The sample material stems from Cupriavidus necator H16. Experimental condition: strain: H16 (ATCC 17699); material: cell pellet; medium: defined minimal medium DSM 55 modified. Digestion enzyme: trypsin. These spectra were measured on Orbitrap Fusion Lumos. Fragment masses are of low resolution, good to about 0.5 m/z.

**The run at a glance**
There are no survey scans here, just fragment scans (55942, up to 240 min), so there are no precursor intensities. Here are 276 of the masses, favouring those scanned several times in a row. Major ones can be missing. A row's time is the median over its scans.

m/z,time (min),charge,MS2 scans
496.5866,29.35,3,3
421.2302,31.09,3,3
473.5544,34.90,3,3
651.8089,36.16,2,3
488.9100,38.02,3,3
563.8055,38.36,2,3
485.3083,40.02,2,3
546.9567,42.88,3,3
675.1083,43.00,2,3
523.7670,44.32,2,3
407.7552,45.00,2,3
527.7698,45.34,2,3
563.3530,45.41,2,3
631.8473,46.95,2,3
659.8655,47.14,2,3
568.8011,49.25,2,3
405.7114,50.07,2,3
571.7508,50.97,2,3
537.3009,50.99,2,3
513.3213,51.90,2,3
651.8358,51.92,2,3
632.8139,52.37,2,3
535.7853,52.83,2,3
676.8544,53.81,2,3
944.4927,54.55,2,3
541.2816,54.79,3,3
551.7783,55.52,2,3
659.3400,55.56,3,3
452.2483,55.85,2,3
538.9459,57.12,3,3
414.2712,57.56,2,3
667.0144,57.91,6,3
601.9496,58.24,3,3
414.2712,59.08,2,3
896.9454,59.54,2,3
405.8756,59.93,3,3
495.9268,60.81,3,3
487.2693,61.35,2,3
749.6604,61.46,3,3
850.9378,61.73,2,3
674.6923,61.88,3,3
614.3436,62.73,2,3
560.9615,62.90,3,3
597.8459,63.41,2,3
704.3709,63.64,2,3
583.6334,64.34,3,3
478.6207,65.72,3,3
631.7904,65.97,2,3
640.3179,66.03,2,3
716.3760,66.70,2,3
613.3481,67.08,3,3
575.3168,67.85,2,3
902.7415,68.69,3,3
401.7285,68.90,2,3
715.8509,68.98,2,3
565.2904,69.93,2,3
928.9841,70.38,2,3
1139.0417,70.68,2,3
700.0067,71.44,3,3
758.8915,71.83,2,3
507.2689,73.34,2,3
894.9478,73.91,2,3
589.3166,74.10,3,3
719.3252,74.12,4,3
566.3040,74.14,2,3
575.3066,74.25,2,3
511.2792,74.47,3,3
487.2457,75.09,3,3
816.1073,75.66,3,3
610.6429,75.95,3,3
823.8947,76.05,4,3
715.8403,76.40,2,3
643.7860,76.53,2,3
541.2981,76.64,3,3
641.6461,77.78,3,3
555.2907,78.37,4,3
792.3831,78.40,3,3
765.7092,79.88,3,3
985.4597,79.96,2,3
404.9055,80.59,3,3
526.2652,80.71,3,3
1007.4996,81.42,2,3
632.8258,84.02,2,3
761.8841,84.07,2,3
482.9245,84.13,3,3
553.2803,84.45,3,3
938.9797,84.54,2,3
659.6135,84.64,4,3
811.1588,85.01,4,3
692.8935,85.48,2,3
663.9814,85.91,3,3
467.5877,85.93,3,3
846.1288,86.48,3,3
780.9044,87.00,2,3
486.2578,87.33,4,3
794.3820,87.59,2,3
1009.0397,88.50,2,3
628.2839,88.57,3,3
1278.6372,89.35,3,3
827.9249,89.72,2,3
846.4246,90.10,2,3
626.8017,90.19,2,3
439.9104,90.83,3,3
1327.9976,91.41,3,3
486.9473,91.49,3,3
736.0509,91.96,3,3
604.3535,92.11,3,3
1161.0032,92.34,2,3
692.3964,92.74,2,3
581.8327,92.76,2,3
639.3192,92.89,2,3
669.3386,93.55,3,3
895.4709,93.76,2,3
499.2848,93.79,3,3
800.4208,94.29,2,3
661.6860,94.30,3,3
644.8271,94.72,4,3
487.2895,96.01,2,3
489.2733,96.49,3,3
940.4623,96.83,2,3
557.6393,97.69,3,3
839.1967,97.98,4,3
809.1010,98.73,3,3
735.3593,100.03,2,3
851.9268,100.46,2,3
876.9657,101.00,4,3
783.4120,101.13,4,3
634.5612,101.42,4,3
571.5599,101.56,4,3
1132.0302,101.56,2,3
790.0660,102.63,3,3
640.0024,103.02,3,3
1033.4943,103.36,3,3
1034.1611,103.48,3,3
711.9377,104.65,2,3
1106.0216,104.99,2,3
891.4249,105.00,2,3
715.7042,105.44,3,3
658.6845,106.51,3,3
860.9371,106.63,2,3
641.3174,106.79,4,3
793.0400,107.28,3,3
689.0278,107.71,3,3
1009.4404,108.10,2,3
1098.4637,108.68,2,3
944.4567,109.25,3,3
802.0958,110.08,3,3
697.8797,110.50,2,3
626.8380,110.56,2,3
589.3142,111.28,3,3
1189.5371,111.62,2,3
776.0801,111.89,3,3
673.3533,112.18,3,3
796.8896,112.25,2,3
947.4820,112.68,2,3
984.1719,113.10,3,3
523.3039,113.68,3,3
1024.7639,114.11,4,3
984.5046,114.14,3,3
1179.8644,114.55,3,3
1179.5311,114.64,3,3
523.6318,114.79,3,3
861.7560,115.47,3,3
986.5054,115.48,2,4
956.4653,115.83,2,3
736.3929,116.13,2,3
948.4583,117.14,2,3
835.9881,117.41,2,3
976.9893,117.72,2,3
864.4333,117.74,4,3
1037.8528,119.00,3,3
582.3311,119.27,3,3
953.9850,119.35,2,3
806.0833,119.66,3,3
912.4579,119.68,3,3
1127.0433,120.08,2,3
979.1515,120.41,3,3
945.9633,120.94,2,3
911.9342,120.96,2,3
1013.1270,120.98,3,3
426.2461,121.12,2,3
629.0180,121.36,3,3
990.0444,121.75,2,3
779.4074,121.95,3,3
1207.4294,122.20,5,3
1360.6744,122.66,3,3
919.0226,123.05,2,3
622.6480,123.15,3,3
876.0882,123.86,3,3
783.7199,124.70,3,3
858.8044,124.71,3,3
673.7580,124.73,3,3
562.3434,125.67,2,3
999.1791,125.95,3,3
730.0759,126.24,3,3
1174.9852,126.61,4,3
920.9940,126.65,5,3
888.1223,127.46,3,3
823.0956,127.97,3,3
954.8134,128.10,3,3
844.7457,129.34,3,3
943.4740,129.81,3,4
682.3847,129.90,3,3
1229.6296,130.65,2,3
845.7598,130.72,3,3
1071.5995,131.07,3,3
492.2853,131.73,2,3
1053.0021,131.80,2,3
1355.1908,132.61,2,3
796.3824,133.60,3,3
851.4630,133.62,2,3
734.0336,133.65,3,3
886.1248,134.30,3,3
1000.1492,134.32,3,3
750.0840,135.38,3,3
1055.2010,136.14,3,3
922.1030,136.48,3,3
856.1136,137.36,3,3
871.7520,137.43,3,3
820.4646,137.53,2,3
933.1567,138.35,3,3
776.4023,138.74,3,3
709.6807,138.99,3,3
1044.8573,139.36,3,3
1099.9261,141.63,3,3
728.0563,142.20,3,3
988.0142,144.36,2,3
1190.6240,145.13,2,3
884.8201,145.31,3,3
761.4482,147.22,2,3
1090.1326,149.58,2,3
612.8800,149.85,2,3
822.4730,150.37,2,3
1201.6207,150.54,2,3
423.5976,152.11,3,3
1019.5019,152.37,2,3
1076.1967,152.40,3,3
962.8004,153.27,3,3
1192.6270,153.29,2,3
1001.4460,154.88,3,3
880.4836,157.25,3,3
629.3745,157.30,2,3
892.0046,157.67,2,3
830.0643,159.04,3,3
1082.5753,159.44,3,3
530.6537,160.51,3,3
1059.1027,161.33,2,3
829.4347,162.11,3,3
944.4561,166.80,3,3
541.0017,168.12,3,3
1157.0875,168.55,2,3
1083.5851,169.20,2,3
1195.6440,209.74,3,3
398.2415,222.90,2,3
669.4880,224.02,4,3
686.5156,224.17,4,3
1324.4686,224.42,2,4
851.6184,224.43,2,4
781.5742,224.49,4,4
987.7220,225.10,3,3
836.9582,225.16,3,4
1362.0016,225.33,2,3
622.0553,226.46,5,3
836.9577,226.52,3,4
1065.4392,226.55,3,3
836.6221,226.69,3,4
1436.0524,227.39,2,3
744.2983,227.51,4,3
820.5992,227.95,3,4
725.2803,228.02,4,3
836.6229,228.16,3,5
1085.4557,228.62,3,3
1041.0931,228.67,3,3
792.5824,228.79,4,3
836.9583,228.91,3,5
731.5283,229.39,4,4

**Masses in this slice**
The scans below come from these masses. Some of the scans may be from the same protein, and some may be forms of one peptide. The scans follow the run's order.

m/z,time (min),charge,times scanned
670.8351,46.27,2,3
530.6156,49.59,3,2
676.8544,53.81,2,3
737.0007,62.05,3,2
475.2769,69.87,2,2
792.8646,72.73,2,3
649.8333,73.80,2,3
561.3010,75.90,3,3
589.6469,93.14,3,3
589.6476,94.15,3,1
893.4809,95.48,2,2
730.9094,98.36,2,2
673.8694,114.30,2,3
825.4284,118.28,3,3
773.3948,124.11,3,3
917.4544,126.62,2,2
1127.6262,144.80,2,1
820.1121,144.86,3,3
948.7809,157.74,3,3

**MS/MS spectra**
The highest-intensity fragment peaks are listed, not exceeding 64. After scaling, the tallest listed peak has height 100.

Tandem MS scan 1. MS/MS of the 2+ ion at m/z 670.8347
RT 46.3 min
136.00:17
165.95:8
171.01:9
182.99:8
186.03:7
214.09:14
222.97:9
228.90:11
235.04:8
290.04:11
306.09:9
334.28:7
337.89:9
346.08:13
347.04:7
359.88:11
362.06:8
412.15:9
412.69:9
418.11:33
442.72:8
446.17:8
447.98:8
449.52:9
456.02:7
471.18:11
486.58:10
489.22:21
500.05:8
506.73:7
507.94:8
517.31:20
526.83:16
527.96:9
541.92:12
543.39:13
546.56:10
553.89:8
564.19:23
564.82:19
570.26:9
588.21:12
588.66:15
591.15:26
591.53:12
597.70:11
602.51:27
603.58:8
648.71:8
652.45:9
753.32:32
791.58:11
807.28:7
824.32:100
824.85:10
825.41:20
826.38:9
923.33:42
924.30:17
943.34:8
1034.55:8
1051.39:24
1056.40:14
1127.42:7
Fragment ions:
824.32 y8
923.33 y9
418.11 b4
753.32 y7
1051.39 y10
489.22 y5
517.31 b5 or y10-H2O++
136.00 Y immonium
924.30 y9 13C
588.21 b6
290.04 b3
471.18 y5-H2O
570.26 b6-H2O
412.69 y8++
500.05 b5-NH3
807.28 y8-NH3
Match: AAM[+15.9949]QVAYTTAAAR
Reliability: fairly confident, 90%
Source protein: Peptidase (H16_A3007, Q0K7D9)

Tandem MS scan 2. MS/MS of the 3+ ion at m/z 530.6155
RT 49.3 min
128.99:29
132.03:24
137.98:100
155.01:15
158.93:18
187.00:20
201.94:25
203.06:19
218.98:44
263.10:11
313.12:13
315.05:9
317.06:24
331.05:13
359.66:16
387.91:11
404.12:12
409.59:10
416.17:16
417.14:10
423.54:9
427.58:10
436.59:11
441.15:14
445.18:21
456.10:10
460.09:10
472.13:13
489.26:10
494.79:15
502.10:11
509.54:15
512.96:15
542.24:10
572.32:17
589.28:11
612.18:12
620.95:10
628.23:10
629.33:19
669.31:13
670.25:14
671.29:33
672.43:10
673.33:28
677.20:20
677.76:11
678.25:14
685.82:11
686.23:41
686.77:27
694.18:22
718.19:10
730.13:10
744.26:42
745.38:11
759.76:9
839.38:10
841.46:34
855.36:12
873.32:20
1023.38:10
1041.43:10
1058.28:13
Fragment ions:
218.98 b2
744.26 y7
686.23 y13++
673.33 y6
132.03 y1
203.06 y2
572.32 y5
359.66 b7++
331.05 y3
313.12 y3-H2O
404.12 b4
589.28 b6
745.38 y7 13C
436.59 y8++
718.19 b7
730.13 b14++
759.76 y14++
423.54 b8++
Match: AM[+15.9949]GQKGEQATKIQAL
Reliability: confident, 99%
Source protein: Cold shock-like protein CspA (H16_B2205, Q0JZ37)

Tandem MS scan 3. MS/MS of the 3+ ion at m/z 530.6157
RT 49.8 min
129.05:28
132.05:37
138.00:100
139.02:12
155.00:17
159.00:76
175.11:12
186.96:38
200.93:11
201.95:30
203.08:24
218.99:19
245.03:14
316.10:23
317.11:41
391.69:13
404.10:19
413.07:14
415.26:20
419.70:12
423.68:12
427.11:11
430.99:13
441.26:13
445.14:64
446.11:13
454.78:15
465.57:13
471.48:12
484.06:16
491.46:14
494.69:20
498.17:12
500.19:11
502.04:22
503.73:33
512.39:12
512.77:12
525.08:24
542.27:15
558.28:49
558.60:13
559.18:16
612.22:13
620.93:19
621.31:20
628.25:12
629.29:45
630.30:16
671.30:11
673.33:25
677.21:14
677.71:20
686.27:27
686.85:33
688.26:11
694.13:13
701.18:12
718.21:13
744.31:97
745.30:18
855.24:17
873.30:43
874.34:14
The same precursor as scan 2. Recurring here: scan 2's b2, b4, b7, b8++, y1, y2, y6 and y7.
Fragment ions:
744.31 y7
132.05 y1
686.85 y13++
673.33 y6
203.08 y2
404.10 b4
218.99 b2
745.30 y7 13C
718.21 b7
423.68 b8++
Match: AM[+15.9949]GQKGEQATKIQAL
Reliability: confident, 99%
Source protein: Cold shock-like protein CspA (H16_B2205, Q0JZ37)

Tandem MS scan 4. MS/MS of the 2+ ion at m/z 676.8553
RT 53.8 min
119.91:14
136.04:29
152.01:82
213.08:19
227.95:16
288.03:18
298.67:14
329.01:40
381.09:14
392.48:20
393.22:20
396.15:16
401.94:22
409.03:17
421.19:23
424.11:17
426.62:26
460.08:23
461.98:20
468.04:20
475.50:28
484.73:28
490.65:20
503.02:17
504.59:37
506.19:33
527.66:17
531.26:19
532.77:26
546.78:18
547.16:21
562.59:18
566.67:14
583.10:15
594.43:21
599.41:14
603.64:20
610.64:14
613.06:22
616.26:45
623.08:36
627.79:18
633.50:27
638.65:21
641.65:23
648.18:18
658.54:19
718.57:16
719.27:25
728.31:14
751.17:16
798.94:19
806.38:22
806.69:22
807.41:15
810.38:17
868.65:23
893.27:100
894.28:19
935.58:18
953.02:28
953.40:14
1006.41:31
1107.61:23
Fragment ions:
893.27 y9 or b10
616.26 b7-H2O
329.01 b4-H2O
1006.41 y10
633.50 y13++
719.27 y7
1107.61 y11
460.08 b5 or y4
806.38 y8
547.16 b6
531.26 y5
227.95 b3-H2O
Match: SSATLSSSTAVVSR
Reliability: confident, 99%
Source protein: Porphobilinogen deaminase (hemC, Q0K7M5)

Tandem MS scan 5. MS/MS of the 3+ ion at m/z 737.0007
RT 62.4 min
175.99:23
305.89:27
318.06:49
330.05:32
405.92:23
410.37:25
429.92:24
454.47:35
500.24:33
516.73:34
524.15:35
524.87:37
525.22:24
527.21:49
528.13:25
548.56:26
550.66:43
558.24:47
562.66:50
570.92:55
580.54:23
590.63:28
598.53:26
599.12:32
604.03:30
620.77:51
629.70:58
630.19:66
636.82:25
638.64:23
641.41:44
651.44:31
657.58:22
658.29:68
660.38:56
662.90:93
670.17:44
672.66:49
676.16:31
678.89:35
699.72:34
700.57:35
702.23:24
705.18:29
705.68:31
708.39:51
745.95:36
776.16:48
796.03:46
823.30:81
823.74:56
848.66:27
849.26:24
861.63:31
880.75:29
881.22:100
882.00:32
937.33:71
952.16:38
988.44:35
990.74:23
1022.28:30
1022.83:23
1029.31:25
Fragment ions:
881.22 y17++
823.30 y16++
937.33 y18++
658.29 y6
620.77 b12++
988.44 y19++
702.23 y13++
Match: M[+15.9949]STLDGGQSSM[+15.9949]LSSHPGSLER
Reliability: fairly confident, 90%
Source protein: Peptidase (H16_A3007, Q0K7D9)

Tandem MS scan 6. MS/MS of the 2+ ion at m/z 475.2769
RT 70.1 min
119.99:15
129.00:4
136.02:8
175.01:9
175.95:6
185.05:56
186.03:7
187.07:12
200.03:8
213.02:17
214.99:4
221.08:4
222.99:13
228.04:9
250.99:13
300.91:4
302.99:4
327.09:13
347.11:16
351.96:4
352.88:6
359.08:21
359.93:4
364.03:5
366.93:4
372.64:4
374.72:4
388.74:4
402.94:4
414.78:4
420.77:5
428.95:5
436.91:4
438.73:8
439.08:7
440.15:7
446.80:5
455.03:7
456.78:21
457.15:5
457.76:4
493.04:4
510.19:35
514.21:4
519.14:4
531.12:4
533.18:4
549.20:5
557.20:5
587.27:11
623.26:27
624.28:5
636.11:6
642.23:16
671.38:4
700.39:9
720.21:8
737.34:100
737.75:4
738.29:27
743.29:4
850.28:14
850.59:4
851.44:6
Fragment ions:
737.34 y6
185.05 a2
510.19 y4
623.26 y5
213.02 b2
347.11 y3
850.28 y7
327.09 b3
175.01 y1
228.04 y2-H2O
136.02 Y immonium
720.21 y6-NH3
440.15 b4
624.28 y5 13C
Match: VLNLYTAR
Reliability: fairly confident, 90%
Source protein: ABC-type transporter, periplasmic component: FeTfamily (H16_A0759, Q0KDL4)

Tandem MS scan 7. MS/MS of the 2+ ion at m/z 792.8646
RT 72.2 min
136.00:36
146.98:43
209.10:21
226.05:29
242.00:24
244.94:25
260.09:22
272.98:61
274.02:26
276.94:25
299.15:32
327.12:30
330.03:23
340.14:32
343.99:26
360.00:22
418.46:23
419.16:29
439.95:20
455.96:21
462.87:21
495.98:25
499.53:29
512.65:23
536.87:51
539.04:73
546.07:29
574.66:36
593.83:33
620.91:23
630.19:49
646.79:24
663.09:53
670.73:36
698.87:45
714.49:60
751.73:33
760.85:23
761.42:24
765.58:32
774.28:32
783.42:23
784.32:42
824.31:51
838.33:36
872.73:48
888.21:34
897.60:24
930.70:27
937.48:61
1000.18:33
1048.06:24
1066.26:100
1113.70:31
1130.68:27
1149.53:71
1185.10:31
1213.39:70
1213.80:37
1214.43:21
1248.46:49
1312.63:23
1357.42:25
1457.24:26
Fragment ions:
1066.26 y9
1213.39 y10
937.48 y8
272.98 b3
824.31 y7
630.19 b6-H2O
146.98 y1
419.16 y4
343.99 a4
244.94 a3
1312.63 y11
Match: TGNVM[+15.9949]ELEFENGTK
Reliability: confident, 99%
Source protein: Iron-sulfur cluster assembly protein CyaY (cyaY, Q0K661)

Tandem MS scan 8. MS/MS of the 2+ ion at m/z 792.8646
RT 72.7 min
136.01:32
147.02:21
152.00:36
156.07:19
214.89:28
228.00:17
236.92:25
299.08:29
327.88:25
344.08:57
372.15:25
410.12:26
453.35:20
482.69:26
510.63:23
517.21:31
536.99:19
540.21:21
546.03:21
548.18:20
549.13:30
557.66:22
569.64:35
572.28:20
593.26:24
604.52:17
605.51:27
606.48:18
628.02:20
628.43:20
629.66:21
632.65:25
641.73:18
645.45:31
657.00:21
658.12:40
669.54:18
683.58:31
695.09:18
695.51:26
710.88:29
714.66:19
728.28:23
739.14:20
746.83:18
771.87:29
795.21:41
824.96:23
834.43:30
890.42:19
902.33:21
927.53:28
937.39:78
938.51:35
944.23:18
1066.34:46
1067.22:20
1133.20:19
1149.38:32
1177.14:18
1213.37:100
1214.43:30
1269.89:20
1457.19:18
Same precursor as scan 7. The peaks in common include scan 7's y1, y8, y9 and y10.
Fragment ions:
1213.37 y10
937.39 y8
344.08 a4
1066.34 y9
938.51 y8 13C
1149.38 b10-NH3
1214.43 y10 13C
372.15 b4
147.02 y1
657.00 y11++
1067.22 y9 13C
548.18 y5
890.42 b8
695.09 y6
Match: TGNVM[+15.9949]ELEFENGTK
Reliability: confident, 99%
Source protein: Iron-sulfur cluster assembly protein CyaY (cyaY, Q0K661)

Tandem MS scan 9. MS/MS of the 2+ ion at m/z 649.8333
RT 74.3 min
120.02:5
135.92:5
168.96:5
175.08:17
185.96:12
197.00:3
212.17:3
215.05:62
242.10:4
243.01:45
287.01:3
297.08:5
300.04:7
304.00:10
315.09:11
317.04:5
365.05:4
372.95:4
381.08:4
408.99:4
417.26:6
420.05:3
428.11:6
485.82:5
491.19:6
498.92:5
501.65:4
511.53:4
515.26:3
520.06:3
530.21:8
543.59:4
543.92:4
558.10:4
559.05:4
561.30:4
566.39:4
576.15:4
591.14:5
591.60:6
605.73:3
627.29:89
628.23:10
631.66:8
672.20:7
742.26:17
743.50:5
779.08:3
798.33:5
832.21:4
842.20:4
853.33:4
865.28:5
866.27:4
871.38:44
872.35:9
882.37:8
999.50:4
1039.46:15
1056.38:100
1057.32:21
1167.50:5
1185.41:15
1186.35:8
Fragment ions:
1056.38 y9
627.29 y5
215.05 a2
243.01 b2
871.38 y7
1057.32 y9 13C
742.26 y6
175.08 y1
1185.41 y10
1039.46 y9-NH3
628.23 y5 13C
304.00 y2
872.35 y7 13C
882.37 b8
530.21 y4
1186.35 y10 13C
672.20 b6
300.04 b3
428.11 b4
417.26 y3
865.28 b8-NH3
1167.50 y10-H2O
999.50 y8
853.33 y7-H2O
287.01 y2-NH3
Match: IEGQEDPLLER
Reliability: confident, 99%
Source protein: ABC-type transporter, periplasmic component: FeTfamily (H16_A0759, Q0KDL4)

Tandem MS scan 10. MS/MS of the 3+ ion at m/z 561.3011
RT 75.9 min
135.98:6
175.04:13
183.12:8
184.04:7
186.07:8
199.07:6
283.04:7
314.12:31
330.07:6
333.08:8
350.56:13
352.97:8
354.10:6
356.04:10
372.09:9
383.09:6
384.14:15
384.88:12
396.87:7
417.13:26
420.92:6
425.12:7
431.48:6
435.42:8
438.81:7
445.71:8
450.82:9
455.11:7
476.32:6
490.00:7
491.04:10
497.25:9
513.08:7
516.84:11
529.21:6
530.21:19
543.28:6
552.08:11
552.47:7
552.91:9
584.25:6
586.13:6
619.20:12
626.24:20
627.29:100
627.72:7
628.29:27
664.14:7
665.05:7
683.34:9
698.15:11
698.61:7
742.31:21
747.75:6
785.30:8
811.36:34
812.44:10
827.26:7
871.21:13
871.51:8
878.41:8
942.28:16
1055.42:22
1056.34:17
Relative to scan 9, this peptide measures about 383.23 Da heavier. Shared peaks include that scan's y1, y3, y4, y5, y6 and y7. Shifted by that mass: scan 9's b2 to 626.24 (b5 here), b3 to 683.34 (b6 here), b4 to 811.36 (b7 here), b6 to 1055.42 (b9 here).
Fragment ions:
627.29 y5
811.36 b7
314.12 y5++ or b5++
417.13 y3
1055.42 b9
742.31 y6
626.24 b5
530.21 y4
1056.34 b9 13C
384.14 b3
175.04 y1
812.44 b7 13C
683.34 b6
497.25 b4
871.51 y7
584.25 y10-H2O++
Match: INRIEGQEDPLLER
Reliability: confident, 99%
Source protein: ABC-type transporter, periplasmic component: FeTfamily (H16_A0759, Q0KDL4)

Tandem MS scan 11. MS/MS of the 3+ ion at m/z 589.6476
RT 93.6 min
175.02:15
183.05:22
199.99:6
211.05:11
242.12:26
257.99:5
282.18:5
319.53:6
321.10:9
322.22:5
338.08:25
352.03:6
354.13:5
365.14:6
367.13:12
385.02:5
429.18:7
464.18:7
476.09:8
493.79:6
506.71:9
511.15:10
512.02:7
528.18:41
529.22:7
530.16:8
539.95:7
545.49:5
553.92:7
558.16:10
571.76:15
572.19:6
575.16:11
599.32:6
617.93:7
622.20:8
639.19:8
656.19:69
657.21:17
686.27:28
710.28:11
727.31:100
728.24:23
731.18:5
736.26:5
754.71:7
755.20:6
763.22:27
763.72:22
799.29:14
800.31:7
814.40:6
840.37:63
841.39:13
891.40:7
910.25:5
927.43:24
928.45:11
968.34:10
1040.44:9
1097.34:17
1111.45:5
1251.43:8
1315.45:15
Fragment ions:
727.31 y7 or b8
656.19 y6
840.37 b9
927.43 y9
657.21 y6 13C
175.02 y1
841.39 b9 13C
710.28 y7-NH3 or b8-NH3
928.45 y9 13C
1040.44 b11 or y10
639.19 y6-NH3
464.18 y9++
1111.45 b12
Match: GEEAVAIGLAEAVVPADR
Reliability: fairly confident, 90%
Source protein: Enoyl-CoA hydratase (CNECB9_3430001, A0A1K0IUQ7)

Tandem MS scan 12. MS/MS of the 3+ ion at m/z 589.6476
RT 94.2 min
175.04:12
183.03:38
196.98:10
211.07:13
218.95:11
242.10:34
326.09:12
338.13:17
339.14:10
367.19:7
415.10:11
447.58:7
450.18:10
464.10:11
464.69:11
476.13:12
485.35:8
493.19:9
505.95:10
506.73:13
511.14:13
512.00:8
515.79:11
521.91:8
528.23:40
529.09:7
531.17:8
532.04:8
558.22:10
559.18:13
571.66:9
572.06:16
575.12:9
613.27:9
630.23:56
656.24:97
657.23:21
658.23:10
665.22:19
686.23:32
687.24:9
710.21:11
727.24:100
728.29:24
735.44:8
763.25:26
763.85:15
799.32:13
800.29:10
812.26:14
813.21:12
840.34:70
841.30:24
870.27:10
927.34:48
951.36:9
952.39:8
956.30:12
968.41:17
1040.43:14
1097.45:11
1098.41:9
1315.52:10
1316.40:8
Same precursor as scan 11. The peaks in common include scan 11's b9, y1, y6, y9 and y9++.
Fragment ions:
727.24 b8 or y7
656.24 y6
840.34 b9
927.34 y9
841.30 b9 13C
657.23 y6 13C
1040.43 y10 or b11
175.04 y1
710.21 y7-NH3 or b8-NH3
464.10 y9++
1097.45 y11
1098.41 y11 13C
Match: GEEAVAIGLAEAVVPADR
Reliability: leaning, 65%
Source protein: Enoyl-CoA hydratase (CNECB9_3430001, A0A1K0IUQ7), if the peptide is right

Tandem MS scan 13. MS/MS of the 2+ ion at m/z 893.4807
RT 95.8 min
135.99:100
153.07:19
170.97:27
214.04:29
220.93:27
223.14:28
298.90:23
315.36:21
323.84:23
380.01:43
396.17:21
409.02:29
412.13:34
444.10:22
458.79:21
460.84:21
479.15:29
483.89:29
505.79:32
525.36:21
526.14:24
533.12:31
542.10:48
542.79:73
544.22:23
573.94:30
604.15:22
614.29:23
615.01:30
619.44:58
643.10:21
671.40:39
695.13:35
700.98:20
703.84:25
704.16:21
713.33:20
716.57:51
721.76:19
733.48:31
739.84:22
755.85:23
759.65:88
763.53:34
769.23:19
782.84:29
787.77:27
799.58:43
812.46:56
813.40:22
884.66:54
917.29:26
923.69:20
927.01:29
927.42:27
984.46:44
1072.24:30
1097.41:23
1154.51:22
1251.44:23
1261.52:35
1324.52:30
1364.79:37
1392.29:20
Fragment ions:
884.66 p-H2O++
542.10 y5
984.46 y10
671.40 b7-H2O
695.13 y14++
1324.52 b14-NH3
483.89 y10-H2O++
927.42 y9
614.29 b6-H2O
298.90 b3
1097.41 y11
604.15 a6
1154.51 y12
Match: LANVM[+15.9949]SGLGNTGLPLNAK
Reliability: fairly confident, 90%
Source protein: Peptidase (H16_A3007, Q0K7D9)

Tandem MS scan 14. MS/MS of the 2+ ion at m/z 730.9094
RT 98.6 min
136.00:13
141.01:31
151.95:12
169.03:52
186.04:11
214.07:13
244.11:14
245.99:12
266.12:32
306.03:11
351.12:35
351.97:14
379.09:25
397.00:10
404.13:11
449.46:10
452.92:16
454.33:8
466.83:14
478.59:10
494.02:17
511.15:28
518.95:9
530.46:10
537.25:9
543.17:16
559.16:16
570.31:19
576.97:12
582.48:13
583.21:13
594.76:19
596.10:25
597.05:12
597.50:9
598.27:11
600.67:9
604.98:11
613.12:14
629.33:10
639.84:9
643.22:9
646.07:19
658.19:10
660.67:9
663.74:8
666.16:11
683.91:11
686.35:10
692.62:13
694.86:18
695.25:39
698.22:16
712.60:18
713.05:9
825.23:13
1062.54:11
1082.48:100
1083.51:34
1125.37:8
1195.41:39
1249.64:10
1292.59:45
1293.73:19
Fragment ions:
1082.48 y10
169.03 b2
1292.59 y12
695.25 y13++
1195.41 y11
351.12 a4
1083.51 y10 13C
266.12 b3
141.01 a2
379.09 b4
1293.73 y12 13C
613.12 y5
686.35 b7-H2O or y13-H2O++
Match: APPLPVESGELVPR
Reliability: fairly confident, 90%
Source protein: LPS-assembly protein LptD (lptD, Q0KEB0)

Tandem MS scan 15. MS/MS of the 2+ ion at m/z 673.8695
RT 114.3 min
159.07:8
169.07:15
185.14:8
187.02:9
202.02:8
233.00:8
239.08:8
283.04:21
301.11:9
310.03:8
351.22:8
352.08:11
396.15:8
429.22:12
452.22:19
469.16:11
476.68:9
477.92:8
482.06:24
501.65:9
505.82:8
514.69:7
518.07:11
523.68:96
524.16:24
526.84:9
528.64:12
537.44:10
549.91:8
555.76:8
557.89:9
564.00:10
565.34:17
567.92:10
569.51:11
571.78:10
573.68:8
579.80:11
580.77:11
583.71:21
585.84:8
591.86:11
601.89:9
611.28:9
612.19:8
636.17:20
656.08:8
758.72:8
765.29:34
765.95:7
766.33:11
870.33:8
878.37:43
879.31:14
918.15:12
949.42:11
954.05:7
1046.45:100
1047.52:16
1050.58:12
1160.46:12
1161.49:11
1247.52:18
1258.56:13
Fragment ions:
1046.45 y10
523.68 y10++
878.37 y8
765.29 y7
283.04 b3-H2O
636.17 y6
452.22 y4
1247.52 y12
565.34 y5
1047.52 y10 13C
169.07 b2-H2O
879.31 y8 13C
1160.46 y11
949.42 y9
469.16 b5
187.02 b2
301.11 b3
159.07 a2
514.69 y10-H2O++
Match: VSNPALEALGTFK
Reliability: confident, 99%
Source protein: ABC-type transporter, periplasmic component: FeTfamily (H16_A0759, Q0KDL4)

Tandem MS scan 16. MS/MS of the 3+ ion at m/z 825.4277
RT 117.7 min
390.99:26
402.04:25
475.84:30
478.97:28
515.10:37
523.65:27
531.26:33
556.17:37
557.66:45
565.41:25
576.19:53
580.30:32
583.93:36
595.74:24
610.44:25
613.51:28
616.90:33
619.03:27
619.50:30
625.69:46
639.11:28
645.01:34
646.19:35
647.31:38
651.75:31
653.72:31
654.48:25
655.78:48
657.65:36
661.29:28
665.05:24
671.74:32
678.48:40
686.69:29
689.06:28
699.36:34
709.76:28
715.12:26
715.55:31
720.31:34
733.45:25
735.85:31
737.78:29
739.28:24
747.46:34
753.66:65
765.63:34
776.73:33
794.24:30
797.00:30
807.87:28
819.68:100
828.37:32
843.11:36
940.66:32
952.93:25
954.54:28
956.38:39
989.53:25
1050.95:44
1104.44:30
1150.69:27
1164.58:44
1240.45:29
Fragment ions: none
Match: none found

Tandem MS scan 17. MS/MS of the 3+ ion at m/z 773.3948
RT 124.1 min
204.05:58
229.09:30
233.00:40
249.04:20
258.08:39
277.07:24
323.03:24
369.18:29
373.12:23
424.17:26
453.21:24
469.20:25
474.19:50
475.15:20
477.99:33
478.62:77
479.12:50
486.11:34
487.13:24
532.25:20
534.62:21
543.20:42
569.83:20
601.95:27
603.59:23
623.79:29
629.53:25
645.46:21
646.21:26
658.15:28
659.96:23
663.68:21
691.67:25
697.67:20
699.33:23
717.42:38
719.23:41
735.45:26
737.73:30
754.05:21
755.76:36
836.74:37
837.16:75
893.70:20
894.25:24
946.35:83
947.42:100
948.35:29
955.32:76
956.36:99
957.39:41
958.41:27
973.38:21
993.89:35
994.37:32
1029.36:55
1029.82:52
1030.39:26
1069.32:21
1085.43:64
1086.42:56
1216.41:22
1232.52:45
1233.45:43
Fragment ions:
956.36 y9
478.62 y9++
955.32 b9-H2O
837.16 y15++
1085.43 y10
204.05 y2
1029.36 y19++
1232.52 y11
1233.45 y11 13C
543.20 y10++
719.23 y20+++
957.39 y9 13C
233.00 a2
993.89 y18++
646.21 b6
894.25 y16++
973.38 b9
532.25 b5
Match: YPASLNPETLFEPAEREAVGK
Reliability: fairly confident, 90%
Source protein: Penicillin-binding protein activator LpoB (H16_B2202, Q0JZ40)

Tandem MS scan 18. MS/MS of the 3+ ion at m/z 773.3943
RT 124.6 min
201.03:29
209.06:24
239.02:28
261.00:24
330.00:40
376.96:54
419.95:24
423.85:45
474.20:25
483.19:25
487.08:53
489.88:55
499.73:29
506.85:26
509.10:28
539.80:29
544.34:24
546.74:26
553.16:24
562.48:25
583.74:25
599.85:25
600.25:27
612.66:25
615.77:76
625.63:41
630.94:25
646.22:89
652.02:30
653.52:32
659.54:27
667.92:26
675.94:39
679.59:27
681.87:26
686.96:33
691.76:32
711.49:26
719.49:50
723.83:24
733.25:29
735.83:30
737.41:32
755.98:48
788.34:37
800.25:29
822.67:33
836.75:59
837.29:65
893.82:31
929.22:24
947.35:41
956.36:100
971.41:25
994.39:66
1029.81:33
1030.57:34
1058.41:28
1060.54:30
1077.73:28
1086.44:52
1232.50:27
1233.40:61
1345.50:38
Same precursor as scan 17. Shared peaks include scan 17's b6, y9, y11, y15++, y16++ and y19++.
Fragment ions:
956.36 y9
646.22 b6
994.39 y18++
837.29 y15++
1233.40 b11
1086.44 b10 or b20++
1345.50 y12
788.34 y7
1029.81 y19++
686.96 y19+++
893.82 y16++
1058.41 b19++ or a10
1232.50 y11
681.87 b12++
483.19 y13+++
723.83 y13++
261.00 b2
Match: YPASLNPETLFEPAEREAVGK
Reliability: confident, 99%
Source protein: Penicillin-binding protein activator LpoB (H16_B2202, Q0JZ40)

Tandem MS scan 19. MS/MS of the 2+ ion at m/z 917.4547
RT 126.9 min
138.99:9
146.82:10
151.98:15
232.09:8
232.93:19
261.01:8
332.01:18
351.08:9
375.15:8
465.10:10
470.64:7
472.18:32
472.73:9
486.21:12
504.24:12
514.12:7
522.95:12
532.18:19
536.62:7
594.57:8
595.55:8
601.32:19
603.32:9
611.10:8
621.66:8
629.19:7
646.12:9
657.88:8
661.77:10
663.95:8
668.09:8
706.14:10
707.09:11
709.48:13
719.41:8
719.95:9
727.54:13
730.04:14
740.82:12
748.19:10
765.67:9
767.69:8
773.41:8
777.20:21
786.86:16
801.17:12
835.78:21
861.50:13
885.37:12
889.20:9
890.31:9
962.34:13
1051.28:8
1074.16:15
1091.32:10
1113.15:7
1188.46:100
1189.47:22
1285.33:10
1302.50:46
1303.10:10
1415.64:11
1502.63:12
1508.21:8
Against scan 18, the neutral mass is about 484.27 Da lighter. The peaks in common include scan 18's b2 and b6. Shifted by that mass: that scan's y9 to 472.18 (y4 here), y11 to 748.19 (y6 here).
Fragment ions:
1188.46 y10
1302.50 y11
472.18 y4
1189.47 y10 13C
835.78 y15++
601.32 y5
232.93 a2
532.18 b5
332.01 b3
962.34 y8
504.24 a5
1502.63 y13
1415.64 y12
748.19 y6
1091.32 y9
646.12 b6
261.01 b2
594.57 y10++
375.15 y3
514.12 b5-H2O
629.19 b6-NH3
Match: YPASLNPETLFEPAER
Reliability: confident, 99%
Source protein: Penicillin-binding protein activator LpoB (H16_B2202, Q0JZ40)

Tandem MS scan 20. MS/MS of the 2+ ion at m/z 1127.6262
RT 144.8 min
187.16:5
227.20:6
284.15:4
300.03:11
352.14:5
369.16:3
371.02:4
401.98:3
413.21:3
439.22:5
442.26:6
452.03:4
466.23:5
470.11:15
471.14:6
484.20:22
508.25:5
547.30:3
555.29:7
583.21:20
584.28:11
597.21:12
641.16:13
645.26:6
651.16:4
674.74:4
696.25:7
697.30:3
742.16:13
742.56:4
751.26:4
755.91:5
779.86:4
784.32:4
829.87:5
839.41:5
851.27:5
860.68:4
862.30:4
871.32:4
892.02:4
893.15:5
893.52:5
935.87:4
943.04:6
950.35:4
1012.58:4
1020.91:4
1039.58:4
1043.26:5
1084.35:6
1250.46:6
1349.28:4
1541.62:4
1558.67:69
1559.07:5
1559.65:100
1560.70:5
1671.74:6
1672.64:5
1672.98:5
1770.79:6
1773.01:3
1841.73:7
Fragment ions:
1558.67 y14
484.20 b5
583.21 b6
742.16 y7
641.16 y6
300.03 b3
555.29 a6
1841.73 y17
696.25 b7
1671.74 y15
1770.79 y16
466.23 b5-H2O
1672.64 y15 13C
871.32 y8
674.74 y12++
1541.62 y14-NH3
779.86 y14++
413.21 b4
697.30 b7 13C
Match: GEIIAVLPIVNYTETPQAGLR
Reliability: confident, 99%
Source protein: Penicillin-binding protein activator LpoB (H16_B2202, Q0JZ40)

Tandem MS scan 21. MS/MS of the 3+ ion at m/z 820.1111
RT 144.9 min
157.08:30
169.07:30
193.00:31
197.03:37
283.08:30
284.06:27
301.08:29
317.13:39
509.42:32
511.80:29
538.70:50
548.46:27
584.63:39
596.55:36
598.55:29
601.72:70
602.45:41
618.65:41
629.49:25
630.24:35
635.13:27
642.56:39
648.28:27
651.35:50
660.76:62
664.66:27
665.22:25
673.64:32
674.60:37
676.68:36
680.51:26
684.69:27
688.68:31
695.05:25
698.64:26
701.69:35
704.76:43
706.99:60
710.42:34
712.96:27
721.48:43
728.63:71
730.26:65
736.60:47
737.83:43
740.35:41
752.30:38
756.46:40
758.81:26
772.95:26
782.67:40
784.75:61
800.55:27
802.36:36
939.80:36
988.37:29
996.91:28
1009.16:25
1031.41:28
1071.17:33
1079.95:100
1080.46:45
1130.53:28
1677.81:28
Fragment ions:
1079.95 y21++
730.26 y7
782.67 y15++
317.13 y3
630.24 y12++
169.07 b2-H2O
283.08 b3-H2O
301.08 b3
1031.41 y20++
1130.53 y11
664.66 b13++
Match: VSNPALEALGTFKADTINVAELGK
Reliability: fairly confident, 90%
Source protein: ABC-type transporter, periplasmic component: FeTfamily (H16_A0759, Q0KDL4)

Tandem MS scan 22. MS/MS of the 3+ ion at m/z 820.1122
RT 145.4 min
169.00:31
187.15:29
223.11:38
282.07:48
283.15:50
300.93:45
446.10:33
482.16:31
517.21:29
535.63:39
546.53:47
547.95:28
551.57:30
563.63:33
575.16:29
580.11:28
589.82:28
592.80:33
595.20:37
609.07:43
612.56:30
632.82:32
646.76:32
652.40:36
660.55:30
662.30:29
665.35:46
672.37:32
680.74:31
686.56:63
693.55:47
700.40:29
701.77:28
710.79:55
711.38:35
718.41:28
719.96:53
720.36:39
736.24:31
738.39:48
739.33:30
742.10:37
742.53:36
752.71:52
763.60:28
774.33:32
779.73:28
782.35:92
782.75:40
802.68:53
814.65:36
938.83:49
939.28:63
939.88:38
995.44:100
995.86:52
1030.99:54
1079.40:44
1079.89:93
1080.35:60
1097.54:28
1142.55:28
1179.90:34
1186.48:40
The same precursor as scan 21. Shared peaks include scan 21's b3, y15++, y20++ and y21++.
Fragment ions:
995.44 y19++
1079.89 y21++
939.28 y18++
1030.99 y20++
665.35 b13++
300.93 b3
782.75 y15++
720.36 y21+++
711.38 b7
1179.90 y23++
446.10 y4
187.15 b2
517.21 y5
700.40 b14++
Match: VSNPALEALGTFKADTINVAELGK
Reliability: confident, 99%
Source protein: ABC-type transporter, periplasmic component: FeTfamily (H16_A0759, Q0KDL4)

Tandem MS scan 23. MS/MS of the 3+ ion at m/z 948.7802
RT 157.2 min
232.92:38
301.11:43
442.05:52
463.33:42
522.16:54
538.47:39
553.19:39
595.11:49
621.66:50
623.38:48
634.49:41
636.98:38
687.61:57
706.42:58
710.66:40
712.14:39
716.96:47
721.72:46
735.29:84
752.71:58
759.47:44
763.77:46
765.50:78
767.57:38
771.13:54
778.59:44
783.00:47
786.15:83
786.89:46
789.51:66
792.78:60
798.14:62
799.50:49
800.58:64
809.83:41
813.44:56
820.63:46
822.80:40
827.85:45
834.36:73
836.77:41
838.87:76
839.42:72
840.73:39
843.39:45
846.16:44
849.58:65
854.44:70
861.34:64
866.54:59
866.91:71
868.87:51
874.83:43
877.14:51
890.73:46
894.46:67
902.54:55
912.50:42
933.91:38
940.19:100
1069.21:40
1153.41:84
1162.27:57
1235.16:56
Fragment ions:
1162.27 y22++ or b22++
522.16 y5 or b5
623.38 b6
912.50 y17++
Match: GFGFITPDEGGNDLFAHFSAIEGNGFK
Reliability: tentative, 60%
Source protein: Cold shock-like protein CspA (H16_B2205, Q0JZ37), if the peptide is right

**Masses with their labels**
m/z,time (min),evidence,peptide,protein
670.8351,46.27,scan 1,AAM[+15.9949]QVAYTTAAAR,Peptidase (Q0K7D9)
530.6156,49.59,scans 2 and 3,AM[+15.9949]GQKGEQATKIQAL,Cold shock-like protein CspA (Q0JZ37)
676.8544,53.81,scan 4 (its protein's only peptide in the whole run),SSATLSSSTAVVSR,hemC (rests on one peptide)
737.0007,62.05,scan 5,M[+15.9949]STLDGGQSSM[+15.9949]LSSHPGSLER,Peptidase (Q0K7D9)
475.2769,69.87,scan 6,VLNLYTAR,"ABC-type transporter, periplasmic component: FeTfamily (Q0KDL4)"
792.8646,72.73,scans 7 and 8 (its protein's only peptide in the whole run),TGNVM[+15.9949]ELEFENGTK,cyaY (rests on one peptide)
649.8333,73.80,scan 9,IEGQEDPLLER,"ABC-type transporter, periplasmic component: FeTfamily (Q0KDL4)"
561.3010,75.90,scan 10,INRIEGQEDPLLER,"ABC-type transporter, periplasmic component: FeTfamily (Q0KDL4)"
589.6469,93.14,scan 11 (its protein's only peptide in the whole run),GEEAVAIGLAEAVVPADR,Enoyl-CoA hydratase (A0A1K0IUQ7) (rests on one peptide)
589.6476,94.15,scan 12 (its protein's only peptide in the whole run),GEEAVAIGLAEAVVPADR (uncertain),"Enoyl-CoA hydratase (A0A1K0IUQ7), if the peptide is right (rests on one peptide)"
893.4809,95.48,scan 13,LANVM[+15.9949]SGLGNTGLPLNAK,Peptidase (Q0K7D9)
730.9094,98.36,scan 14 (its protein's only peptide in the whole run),APPLPVESGELVPR,lptD (rests on one peptide)
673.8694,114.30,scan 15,VSNPALEALGTFK,"ABC-type transporter, periplasmic component: FeTfamily (Q0KDL4)"
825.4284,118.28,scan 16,not assigned,-
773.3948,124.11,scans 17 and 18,YPASLNPETLFEPAEREAVGK,Penicillin-binding protein activator LpoB (Q0JZ40)
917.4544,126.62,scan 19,YPASLNPETLFEPAER,Penicillin-binding protein activator LpoB (Q0JZ40)
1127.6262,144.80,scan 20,GEIIAVLPIVNYTETPQAGLR,Penicillin-binding protein activator LpoB (Q0JZ40)
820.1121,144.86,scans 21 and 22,VSNPALEALGTFKADTINVAELGK,"ABC-type transporter, periplasmic component: FeTfamily (Q0KDL4)"
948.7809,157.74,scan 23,GFGFITPDEGGNDLFAHFSAIEGNGFK (uncertain),"Cold shock-like protein CspA (Q0JZ37), if the peptide is right"

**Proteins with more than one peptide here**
- Scans 1, 5 and 13: 3 peptides of Peptidase (H16_A3007, Q0K7D9). These scans cover residues 72-89, 139-151 and 215-235 of its 247 residues.
- Scans 6, 9, 10, 15, 21 and 22: 5 peptides of ABC-type transporter, periplasmic component: FeTfamily (H16_A0759, Q0KDL4). These scans cover residues 30-37, 57-70 and 307-330 of its 345 residues.
- Scans 17, 18, 19 and 20: 3 peptides of Penicillin-binding protein activator LpoB (H16_B2202, Q0JZ40). These scans cover residues 53-73 and 93-113 of its 194 residues.